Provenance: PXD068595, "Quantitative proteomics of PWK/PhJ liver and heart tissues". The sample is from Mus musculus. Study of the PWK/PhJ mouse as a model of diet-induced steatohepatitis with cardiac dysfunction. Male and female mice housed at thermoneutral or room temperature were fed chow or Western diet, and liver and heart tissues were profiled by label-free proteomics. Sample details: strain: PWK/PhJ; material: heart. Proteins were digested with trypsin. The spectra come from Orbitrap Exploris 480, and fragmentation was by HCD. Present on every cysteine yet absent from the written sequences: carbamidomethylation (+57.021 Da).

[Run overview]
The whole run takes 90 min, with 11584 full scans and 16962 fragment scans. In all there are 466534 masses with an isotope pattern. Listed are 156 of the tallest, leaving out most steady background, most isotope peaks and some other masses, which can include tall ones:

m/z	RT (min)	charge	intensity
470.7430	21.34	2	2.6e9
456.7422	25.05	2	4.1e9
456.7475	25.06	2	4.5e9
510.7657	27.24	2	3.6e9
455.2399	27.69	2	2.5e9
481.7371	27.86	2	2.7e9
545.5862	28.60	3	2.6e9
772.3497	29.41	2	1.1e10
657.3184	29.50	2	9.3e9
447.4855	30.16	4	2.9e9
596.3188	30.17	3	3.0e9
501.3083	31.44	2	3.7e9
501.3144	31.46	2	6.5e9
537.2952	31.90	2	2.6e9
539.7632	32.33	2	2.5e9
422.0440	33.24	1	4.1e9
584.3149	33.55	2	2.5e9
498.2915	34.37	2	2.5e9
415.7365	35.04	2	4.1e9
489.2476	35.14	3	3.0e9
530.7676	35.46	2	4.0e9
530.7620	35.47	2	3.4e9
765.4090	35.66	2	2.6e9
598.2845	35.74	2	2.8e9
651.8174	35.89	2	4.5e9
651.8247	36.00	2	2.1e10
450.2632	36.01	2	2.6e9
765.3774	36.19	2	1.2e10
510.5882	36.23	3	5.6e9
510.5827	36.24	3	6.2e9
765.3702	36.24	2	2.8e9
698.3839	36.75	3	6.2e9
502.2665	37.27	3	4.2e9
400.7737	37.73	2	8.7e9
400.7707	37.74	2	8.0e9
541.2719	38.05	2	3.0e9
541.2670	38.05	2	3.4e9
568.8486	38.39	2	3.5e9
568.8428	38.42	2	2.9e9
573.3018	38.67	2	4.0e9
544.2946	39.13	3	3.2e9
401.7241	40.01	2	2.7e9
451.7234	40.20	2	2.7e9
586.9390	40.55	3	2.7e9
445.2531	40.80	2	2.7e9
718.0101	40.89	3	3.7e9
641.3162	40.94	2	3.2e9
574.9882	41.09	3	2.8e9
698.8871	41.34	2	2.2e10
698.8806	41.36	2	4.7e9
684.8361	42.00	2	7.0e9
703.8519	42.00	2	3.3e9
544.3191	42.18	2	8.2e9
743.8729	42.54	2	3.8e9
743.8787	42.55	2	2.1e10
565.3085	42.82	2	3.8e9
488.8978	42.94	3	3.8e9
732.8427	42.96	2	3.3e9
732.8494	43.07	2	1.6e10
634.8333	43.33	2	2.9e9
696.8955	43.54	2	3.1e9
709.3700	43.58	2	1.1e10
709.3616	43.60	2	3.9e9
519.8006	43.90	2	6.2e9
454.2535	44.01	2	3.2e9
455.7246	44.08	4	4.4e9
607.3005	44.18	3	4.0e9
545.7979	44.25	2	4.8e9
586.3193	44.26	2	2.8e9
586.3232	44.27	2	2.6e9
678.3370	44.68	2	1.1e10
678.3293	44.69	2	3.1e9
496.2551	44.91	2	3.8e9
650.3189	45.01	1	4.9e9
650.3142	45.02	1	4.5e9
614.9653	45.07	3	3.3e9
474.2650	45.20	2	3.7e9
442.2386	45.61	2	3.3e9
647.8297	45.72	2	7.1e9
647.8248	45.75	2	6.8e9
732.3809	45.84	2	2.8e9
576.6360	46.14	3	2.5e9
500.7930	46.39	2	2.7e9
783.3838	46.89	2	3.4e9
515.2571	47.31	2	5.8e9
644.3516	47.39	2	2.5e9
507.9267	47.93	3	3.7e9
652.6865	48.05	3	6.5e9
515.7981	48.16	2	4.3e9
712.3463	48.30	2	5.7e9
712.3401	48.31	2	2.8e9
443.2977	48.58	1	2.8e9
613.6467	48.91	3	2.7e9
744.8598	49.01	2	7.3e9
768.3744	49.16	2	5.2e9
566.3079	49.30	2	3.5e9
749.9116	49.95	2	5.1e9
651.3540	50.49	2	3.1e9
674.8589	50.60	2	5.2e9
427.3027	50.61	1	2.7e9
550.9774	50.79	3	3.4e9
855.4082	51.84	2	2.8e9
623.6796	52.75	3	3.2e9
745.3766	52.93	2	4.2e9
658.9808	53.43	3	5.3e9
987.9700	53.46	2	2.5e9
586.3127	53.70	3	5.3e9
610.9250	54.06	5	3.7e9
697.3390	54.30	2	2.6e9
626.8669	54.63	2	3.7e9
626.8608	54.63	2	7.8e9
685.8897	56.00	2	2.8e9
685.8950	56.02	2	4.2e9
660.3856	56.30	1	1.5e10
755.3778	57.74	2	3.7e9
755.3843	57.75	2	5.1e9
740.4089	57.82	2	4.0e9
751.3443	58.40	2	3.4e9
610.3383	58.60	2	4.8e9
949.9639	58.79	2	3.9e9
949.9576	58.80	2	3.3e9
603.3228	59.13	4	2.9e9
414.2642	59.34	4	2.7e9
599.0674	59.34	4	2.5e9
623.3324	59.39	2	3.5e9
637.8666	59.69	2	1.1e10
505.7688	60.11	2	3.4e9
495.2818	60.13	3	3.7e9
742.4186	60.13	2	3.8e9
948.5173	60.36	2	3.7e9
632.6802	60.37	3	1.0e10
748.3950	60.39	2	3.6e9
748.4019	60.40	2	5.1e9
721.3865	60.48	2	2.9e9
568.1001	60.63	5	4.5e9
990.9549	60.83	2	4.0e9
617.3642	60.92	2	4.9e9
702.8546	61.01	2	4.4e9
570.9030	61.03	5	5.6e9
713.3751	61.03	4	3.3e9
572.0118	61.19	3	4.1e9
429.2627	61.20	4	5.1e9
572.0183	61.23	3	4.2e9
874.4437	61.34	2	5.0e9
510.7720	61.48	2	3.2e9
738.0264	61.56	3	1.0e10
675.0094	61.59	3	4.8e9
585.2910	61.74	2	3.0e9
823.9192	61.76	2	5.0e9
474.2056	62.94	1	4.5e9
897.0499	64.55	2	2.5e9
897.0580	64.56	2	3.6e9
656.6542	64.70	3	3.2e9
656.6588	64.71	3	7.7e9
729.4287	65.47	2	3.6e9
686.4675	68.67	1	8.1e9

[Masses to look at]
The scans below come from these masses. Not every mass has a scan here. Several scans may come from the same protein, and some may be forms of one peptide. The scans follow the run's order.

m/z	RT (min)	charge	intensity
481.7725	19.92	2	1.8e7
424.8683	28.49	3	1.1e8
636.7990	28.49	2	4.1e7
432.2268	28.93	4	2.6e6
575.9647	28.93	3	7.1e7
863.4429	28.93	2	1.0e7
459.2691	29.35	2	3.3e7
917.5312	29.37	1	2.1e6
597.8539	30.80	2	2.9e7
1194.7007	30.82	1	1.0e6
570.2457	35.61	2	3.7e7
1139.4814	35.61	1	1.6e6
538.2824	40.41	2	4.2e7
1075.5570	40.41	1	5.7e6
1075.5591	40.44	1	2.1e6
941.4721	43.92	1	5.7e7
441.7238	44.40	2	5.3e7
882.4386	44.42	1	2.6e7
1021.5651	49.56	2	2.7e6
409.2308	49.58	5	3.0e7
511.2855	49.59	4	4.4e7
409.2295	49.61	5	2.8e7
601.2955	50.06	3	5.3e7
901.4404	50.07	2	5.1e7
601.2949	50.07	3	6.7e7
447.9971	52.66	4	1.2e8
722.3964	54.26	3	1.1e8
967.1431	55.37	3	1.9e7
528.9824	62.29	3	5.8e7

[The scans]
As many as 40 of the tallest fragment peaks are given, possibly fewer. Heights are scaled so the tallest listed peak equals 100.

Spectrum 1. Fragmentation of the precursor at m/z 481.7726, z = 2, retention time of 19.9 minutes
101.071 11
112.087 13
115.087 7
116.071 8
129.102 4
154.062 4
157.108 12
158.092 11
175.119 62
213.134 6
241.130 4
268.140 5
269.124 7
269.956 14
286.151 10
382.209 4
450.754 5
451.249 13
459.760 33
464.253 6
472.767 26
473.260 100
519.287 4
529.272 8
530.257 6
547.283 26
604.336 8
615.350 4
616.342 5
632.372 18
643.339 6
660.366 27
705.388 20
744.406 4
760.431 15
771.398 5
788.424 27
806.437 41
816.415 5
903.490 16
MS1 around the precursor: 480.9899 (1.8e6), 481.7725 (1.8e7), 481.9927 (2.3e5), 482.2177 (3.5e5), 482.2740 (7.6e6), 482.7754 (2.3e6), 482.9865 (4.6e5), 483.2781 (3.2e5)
Peak annotations:
- 473.260: precursor-NH3++
- 175.119: y1+
- 806.437: y7+
- 788.424: b7+
- 660.366: b6+
- 472.767: precursor-H2O++
- 547.283: b5+
- 705.388: y6+
- 632.372: a6+
- 760.431: a7+
- 112.087: imm. R-NH3
- 157.108: y1-H2O+
- 101.071: imm. Q
- 158.092: y1-NH3+
- 286.151: y2-NH3+
- 604.336: y5+
- 529.272: b5-H2O+
- 643.339: b6-NH3+
- 530.257: b5-NH3+
- 771.398: b7-NH3+
- 519.287: a5+
- 241.130: b2-NH3+
Rank 1: RTTSTLQR, 99%

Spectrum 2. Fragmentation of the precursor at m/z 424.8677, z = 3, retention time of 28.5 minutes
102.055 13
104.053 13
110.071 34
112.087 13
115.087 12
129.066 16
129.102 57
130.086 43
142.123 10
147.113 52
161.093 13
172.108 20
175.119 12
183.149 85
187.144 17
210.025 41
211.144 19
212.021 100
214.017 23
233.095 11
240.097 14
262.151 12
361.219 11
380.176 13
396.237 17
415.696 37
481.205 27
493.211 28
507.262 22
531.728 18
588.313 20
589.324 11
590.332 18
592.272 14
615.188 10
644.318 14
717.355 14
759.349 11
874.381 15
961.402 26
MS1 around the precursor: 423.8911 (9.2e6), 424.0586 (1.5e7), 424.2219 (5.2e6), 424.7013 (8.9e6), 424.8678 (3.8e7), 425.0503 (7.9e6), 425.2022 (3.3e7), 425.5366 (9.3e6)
Peak annotations:
- 183.149: a2+
- 129.102: y1-H2O+
- 147.113: y1+
- 130.086: y1-NH3+
- 110.071: imm. H
- 481.205: y8++
- 961.402: y8+
- 507.262: y4+
- 211.144: b2+
- 531.728: y9++
- 874.381: y7+
- 644.318: y5+
- 380.176: y6++
- 759.349: y6+
Rank 1: PLTSDDHCSLK, 99%

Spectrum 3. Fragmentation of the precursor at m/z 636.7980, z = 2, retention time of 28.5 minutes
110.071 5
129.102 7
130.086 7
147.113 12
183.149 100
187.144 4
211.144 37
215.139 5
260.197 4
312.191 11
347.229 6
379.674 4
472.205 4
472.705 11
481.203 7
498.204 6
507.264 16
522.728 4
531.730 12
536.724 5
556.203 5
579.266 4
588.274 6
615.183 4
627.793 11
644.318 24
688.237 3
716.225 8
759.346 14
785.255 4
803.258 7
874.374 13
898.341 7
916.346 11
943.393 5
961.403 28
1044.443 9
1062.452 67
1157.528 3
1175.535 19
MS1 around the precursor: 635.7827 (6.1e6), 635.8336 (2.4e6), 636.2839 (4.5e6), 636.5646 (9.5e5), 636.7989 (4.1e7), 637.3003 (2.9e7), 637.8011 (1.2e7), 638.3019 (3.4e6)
Same neutral mass as scan 2, in a different charge state and at about the same time. Shared peaks include that scan's y1+, y4+, y5+, y6+, y7+, y8+, y8++ and y9++.
Peak annotations:
- 183.149: a2+
- 1062.452: y9+
- 211.144: b2+
- 961.403: y8+
- 644.318: y5+
- 1175.535: y10+
- 507.264: y4+
- 759.346: y6+
- 874.374: y7+
- 531.730: y9++
- 147.113: y1+
- 627.793: precursor-H2O++
- 312.191: b3+
- 1044.443: y9-H2O+
- 481.203: y8++
- 129.102: y1-H2O+
- 130.086: y1-NH3+
- 588.274: y10++
- 498.204: b9-H2O++
- 347.229: y3+
- 110.071: imm. H
- 943.393: y8-H2O+
- 215.139: int. LT
- 260.197: y2+
- 187.144: int. LT-CO
- 472.205: y8-H2O++
- 579.266: y10-H2O++
- 522.728: y9-H2O++
- 1157.528: y10-H2O+
Rank 1: PLTSDDHCSLK, 99%

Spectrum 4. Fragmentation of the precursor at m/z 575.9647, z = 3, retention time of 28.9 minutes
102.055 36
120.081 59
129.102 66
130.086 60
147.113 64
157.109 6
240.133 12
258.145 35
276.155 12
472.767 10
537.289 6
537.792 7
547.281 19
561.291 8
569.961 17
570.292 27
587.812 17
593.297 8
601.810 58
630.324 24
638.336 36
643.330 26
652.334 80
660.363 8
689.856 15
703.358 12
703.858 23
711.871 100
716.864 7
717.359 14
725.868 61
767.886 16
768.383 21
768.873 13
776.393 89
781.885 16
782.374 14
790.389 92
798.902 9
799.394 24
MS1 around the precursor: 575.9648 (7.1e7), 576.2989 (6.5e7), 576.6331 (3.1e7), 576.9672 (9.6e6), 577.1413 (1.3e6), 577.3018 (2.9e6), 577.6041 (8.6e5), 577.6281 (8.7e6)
Peak annotations:
- 790.389: b13++
- 776.393: y13-H2O++
- 652.334: b11++
- 129.102: y1-H2O+
- 147.113: y1+
- 725.868: b12++
- 130.086: y1-NH3+
- 120.081: imm. F
- 601.810: b10++
- 102.055: imm. E
- 258.145: y2-H2O+
- 570.292: precursor-NH3+++
- 547.281: b5+
- 569.961: precursor-H2O+++
- 717.359: b12-NH3++
- 276.155: y2+
- 472.767: b8++
- 660.363: b6+
- 593.297: b10-NH3++
- 716.864: b12-H2O++
- 537.792: b9++ M+1
- 537.289: b9++
Rank 1: RTTSTLQREETFEK, 99%

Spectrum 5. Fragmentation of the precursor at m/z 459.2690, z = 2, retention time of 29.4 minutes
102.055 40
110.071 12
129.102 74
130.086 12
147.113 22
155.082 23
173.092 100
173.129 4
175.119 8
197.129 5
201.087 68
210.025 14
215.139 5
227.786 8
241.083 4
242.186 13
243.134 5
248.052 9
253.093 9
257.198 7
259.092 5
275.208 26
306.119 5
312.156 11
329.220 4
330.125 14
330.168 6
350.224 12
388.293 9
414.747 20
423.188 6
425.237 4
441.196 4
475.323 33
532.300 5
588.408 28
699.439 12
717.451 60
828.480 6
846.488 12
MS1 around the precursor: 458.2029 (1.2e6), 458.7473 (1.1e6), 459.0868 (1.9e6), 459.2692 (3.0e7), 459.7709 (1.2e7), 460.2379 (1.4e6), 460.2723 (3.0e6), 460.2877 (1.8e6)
Peak annotations:
- 173.092: a2+
- 129.102: y1-H2O+
- 201.087: b2+
- 717.451: y6+
- 102.055: imm. E
- 475.323: y4+
- 588.408: y5+
- 275.208: y2+
- 147.113: y1+
- 414.747: y7-H2O++
- 242.186: int. LK
- 699.439: y6-H2O+
- 846.488: y7+
- 350.224: y6-H2O++
- 130.086: y1-NH3+
- 312.156: int. ELS-H2O
- 388.293: y3+
- 257.198: y2-H2O+
- 330.168: int. ELS
- 828.480: y7-H2O+
- 215.139: int. EL-CO
- 259.092: int. EE
- 243.134: int. EL
- 241.083: int. EE-H2O
- 329.220: int. SLK
Rank 1: AEELSLKK, 99%

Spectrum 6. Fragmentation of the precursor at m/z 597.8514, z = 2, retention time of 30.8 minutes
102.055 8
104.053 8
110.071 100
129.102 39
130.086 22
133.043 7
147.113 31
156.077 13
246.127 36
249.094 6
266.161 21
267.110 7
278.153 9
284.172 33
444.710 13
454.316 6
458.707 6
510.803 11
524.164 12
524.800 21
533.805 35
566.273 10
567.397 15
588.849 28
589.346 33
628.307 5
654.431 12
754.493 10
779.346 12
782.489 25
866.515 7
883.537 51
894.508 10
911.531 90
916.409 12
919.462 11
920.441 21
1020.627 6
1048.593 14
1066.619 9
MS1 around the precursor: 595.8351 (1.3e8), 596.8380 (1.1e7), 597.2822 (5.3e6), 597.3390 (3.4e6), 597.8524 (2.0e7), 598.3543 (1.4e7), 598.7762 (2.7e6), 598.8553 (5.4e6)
Peak annotations:
- 110.071: imm. H
- 911.531: b8+
- 883.537: a8+
- 129.102: y1-H2O+
- 589.346: precursor-H2O++ M+1
- 284.172: y2+
- 147.113: y1+
- 588.849: precursor-H2O++
- 782.489: b7+
- 130.086: y1-NH3+
- 524.800: b9++
- 266.161: y2-H2O+
- 567.397: b5+
- 1048.593: b9+
- 654.431: b6+
- 754.493: a7+
- 894.508: b8-NH3+
- 102.055: imm. E
- 267.110: int. EH
- 454.316: b4+
- 628.307: y5+
Rank 1: RLLALSQEHK, 99%

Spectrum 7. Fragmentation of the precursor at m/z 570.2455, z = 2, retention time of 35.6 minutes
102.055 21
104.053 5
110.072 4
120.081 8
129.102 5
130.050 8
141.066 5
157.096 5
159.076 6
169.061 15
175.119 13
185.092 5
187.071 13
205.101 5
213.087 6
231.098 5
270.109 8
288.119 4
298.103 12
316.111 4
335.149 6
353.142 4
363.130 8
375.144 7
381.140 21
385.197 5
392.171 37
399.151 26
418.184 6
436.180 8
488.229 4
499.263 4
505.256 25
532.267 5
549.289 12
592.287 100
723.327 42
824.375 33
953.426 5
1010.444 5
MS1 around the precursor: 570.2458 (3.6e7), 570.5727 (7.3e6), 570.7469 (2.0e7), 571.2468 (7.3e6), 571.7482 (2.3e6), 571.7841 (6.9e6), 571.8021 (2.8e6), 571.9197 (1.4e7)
Peak annotations:
- 592.287: y5+
- 723.327: y6+
- 392.171: y3+
- 824.375: y7+
- 399.151: b4-H2O+
- 505.256: y4+
- 102.055: a1+
- 169.061: b2-H2O+
- 175.119: y1+
- 187.071: b2+
- 298.103: b3-H2O+
- 375.144: y3-NH3+
- 213.087: int. ET-H2O
- 159.076: a2+
- 335.149: y2+
- 953.426: y8+
- 104.053: imm. M
- 1010.444: y9+
- 231.098: int. ET
- 316.111: b3+
- 488.229: y4-NH3+
- 288.119: a3+
Rank 1: EGETMSLGCR, 99%

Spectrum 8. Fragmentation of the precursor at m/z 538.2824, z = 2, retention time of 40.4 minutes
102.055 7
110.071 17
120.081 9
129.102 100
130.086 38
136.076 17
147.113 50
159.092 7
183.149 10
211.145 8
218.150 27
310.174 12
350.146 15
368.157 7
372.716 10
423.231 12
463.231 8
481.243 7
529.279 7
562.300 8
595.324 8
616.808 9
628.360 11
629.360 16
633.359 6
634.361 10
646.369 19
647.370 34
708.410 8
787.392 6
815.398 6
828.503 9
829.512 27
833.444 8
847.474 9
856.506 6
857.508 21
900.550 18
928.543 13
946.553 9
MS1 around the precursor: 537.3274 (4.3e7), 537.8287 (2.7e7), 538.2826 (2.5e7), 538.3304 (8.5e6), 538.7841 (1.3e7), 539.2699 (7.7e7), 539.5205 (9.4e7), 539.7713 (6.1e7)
Peak annotations:
- 129.102: y1-H2O+
- 147.113: y1+
- 130.086: y1-NH3+
- 136.076: imm. Y
- 110.071: imm. H
- 350.146: b3-H2O+
- 310.174: y2+
- 463.231: b4-H2O+
- 562.300: b5-H2O+
- 595.324: y4+
- 708.410: y5+
- 102.055: a1+
- 481.243: b4+
- 368.157: b3+
- 159.092: imm. W
- 529.279: precursor-H2O++
Rank 1: ETHIVWYK, 99%

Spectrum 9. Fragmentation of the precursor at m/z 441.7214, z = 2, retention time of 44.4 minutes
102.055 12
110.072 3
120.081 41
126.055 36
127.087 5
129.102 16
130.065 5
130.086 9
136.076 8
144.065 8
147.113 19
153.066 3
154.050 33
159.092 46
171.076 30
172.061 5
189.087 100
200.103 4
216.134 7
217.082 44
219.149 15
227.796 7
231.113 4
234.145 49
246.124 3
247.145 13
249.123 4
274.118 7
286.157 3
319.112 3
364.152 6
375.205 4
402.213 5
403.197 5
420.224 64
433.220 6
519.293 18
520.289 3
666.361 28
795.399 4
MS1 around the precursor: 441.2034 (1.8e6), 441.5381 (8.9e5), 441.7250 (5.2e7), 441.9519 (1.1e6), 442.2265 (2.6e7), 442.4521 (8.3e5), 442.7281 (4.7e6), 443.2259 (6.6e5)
Peak annotations:
- 189.087: a2+
- 420.224: y3+
- 234.145: y2+
- 159.092: imm. W
- 217.082: b2+
- 120.081: imm. F
- 666.361: y5+
- 147.113: y1+
- 519.293: y4+
- 129.102: y1-H2O+
- 219.149: int. FV-CO
- 247.145: int. FV
- 102.055: imm. E
- 130.086: y1-NH3+
- 274.118: int. WS
- 216.134: y2-H2O+
- 364.152: b3+
- 433.220: int. FVW
- 402.213: y3-H2O+
- 403.197: y3-NH3+
- 795.399: y6+
- 246.124: int. WS-CO
- 286.157: int. VW
Rank 1: SEFVWSK, 99%

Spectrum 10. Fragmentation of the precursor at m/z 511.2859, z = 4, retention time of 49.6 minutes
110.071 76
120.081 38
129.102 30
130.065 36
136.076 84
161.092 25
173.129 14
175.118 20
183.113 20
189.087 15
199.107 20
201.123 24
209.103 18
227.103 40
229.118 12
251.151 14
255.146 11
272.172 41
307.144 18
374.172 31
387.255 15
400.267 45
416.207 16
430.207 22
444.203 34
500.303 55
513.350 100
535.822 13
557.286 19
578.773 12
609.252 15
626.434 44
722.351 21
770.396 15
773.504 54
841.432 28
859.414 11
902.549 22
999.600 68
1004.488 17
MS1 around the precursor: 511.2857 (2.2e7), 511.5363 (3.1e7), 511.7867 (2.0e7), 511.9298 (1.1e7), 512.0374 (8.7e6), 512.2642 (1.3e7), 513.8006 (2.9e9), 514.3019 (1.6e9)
Peak annotations:
- 513.350: y4+
- 110.071: imm. H
- 999.600: y8+
- 500.303: y8++
- 773.504: y6+
- 400.267: y3+
- 626.434: y5+
- 272.172: y2+
- 227.103: int. PE
- 120.081: imm. F
- 374.172: int. PEF
- 902.549: y7+
- 722.351: b6+
- 175.118: y1+
- 199.107: int. PE-CO
- 209.103: int. HA
- 387.255: y6++
- 251.151: int. HL
- 535.822: y9++
- 255.146: y2-NH3+
Rank 1: LNEDHLLHAPEFIIKPR, 98%
Probable second peptide in the scan: TSLDLYANVIHCK, 3+, precursor 511.93. Ions: b2+ 189.087, y2+ 307.144, y3+ 444.203, y4+ 557.286, y6+ 770.396, y7+ 841.432

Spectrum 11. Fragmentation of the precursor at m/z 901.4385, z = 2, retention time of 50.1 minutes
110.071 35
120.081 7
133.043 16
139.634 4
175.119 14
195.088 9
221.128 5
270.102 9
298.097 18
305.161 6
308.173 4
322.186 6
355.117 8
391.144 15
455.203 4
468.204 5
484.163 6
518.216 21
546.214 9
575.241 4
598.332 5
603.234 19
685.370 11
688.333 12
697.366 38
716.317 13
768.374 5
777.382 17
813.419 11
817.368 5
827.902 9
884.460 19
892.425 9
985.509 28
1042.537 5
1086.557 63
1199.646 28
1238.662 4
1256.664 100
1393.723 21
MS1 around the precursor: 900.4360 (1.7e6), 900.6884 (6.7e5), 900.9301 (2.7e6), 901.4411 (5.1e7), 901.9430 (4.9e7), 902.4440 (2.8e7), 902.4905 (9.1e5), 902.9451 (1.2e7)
Peak annotations:
- 1256.664: y11+
- 1086.557: y9+
- 697.366: y12++
- 110.071: imm. H
- 985.509: y8+
- 1199.646: y10+
- 1393.723: y12+
- 518.216: a4+
- 603.234: b5+
- 884.460: y7+
- 298.097: int. CH
- 777.382: y13++
- 133.043: imm. C(cam)
- 391.144: b3-H2O+
- 175.119: y1+
- 716.317: b6+
- 813.419: y6+
- 685.370: y5+
- 270.102: int. CH-CO
- 892.425: precursor-H2O++
- 827.902: y14++
- 546.214: b4+
- 195.088: int. HG
- 355.117: int. CHG
- 120.081: imm. F
- 322.186: y2+
- 305.161: y2-NH3+
- 221.128: a2+
- 598.332: y4+
- 468.204: int. CHGL
- 817.368: b7+
- 768.374: y13-H2O++
- 1238.662: y11-H2O+
- 308.173: int. HGL
- 575.241: a5+
Rank 1: FTCHGLTTAQSYIFR, 99%

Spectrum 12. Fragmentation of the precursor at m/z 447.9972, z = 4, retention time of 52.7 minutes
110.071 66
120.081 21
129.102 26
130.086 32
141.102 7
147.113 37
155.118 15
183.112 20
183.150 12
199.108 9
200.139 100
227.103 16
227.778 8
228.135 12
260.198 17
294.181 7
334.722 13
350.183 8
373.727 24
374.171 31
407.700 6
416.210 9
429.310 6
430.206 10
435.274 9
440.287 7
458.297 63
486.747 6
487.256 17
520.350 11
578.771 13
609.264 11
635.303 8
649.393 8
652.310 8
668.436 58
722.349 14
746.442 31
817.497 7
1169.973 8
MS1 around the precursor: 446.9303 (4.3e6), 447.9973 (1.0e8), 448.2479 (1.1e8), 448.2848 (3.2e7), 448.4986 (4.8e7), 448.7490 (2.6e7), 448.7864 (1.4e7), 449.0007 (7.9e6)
Against scan 10, this peptide measures about 253.15 Da lighter. The peaks in common include scan 10's b6+. Shifted by that mass: that scan's y3+ to 147.113 (y1+ here), y4+ to 260.198 (y2+ here), y6+ to 520.350 (y4+ here), y7+ to 649.393 (y5+ here), y8+ to 746.442 (y6+ here).
Peak annotations:
- 200.139: a2+
- 110.071: imm. H
- 147.113: y1+
- 130.086: y1-NH3+
- 374.171: int. PEF
- 746.442: y6+
- 129.102: y1-H2O+
- 373.727: y6++
- 120.081: imm. F
- 260.198: y2+
- 487.256: int. PEFI
- 227.103: int. PE
- 722.349: b6+
- 228.135: b2+
- 609.264: b5+
- 520.350: y4+
- 199.108: int. PE-CO
- 435.274: int. LLHA
- 649.393: y5+
- 486.747: b8++
Rank 1: LNEDHLLHAPEFIIK, 99%

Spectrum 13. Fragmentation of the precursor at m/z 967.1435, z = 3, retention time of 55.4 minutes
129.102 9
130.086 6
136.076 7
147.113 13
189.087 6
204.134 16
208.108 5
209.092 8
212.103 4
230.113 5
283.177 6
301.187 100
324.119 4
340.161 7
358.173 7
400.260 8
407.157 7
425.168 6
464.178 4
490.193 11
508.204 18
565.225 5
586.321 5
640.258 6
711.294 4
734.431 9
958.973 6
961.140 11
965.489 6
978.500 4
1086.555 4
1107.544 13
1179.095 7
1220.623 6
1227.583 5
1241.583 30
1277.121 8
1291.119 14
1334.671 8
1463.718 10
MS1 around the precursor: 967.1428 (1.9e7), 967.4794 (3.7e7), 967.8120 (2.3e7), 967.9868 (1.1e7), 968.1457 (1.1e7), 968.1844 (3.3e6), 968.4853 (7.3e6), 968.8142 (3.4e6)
Peak annotations:
- 301.187: y3+
- 1241.583: b23-H2O++
- 204.134: y2+
- 1291.119: b24-H2O++
- 147.113: y1+
- 961.140: precursor-H2O+++
- 129.102: y1-H2O+
- 400.260: y4+
- 209.092: b2-NH3+
- 1179.095: y22++
- 136.076: imm. Y
- 425.168: b4-NH3+
- 640.258: b7-NH3+
- 965.489: y17++
- 283.177: y3-H2O+
- 1220.623: y23-H2O++
- 130.086: y1-NH3+
- 208.108: b2-H2O+
- 586.321: y6+
- 1086.555: y19++
- 324.119: b3-NH3+
- 711.294: b8-NH3+
Rank 1: QPDTTGGAEITGYYVNYREVVGEVPGK, 90%

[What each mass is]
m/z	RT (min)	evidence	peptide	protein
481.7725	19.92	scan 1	RTTSTLQR	Myom1
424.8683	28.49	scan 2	PLTSDDHCSLK	Myom1
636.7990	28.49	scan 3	PLTSDDHCSLK	Myom1
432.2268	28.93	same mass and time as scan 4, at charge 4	RTTSTLQREETFEK	Myom1
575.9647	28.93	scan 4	RTTSTLQREETFEK	Myom1
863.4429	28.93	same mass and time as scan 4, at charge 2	RTTSTLQREETFEK	Myom1
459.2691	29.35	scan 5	AEELSLKK	Myom1
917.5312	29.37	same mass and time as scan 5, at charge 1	AEELSLKK	Myom1
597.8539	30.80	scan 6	RLLALSQEHK	Myom1
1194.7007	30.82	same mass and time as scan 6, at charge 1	RLLALSQEHK	Myom1
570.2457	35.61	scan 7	EGETMSLGCR	Myom1
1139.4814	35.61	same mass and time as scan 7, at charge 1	EGETMSLGCR	Myom1
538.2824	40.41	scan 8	ETHIVWYK	Myom1
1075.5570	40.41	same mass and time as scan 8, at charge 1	ETHIVWYK	Myom1
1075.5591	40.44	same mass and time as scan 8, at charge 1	ETHIVWYK	Myom1
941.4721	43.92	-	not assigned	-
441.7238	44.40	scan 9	SEFVWSK	Myom1
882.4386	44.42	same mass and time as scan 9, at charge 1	SEFVWSK	Myom1
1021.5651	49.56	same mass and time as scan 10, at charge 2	LNEDHLLHAPEFIIKPR	Myom1
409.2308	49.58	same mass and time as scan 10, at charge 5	LNEDHLLHAPEFIIKPR	Myom1
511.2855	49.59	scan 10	LNEDHLLHAPEFIIKPR	Myom1
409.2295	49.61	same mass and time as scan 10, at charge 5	LNEDHLLHAPEFIIKPR	Myom1
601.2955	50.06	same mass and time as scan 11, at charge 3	FTCHGLTTAQSYIFR	Myom1
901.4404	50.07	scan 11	FTCHGLTTAQSYIFR	Myom1
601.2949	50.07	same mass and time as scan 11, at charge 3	FTCHGLTTAQSYIFR	Myom1
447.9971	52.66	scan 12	LNEDHLLHAPEFIIK	Myom1
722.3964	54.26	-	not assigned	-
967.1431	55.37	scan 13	QPDTTGGAEITGYYVNYREVVGEVPGK	Myom1
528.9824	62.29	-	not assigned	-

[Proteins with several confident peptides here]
- Scans 1, 2, 3, 4, 5, 6, 7, 8, 9, 10, 11, 12 and 13: 12 peptides of Myomesin-1 (Myom1, Q62234). These scans cover residues 206-219, 230-237, 249-265, 398-407, 776-790, 938-964, 1149-1155, 1213-1222, 1368-1375 and 1594-1604 of its 1667 residues.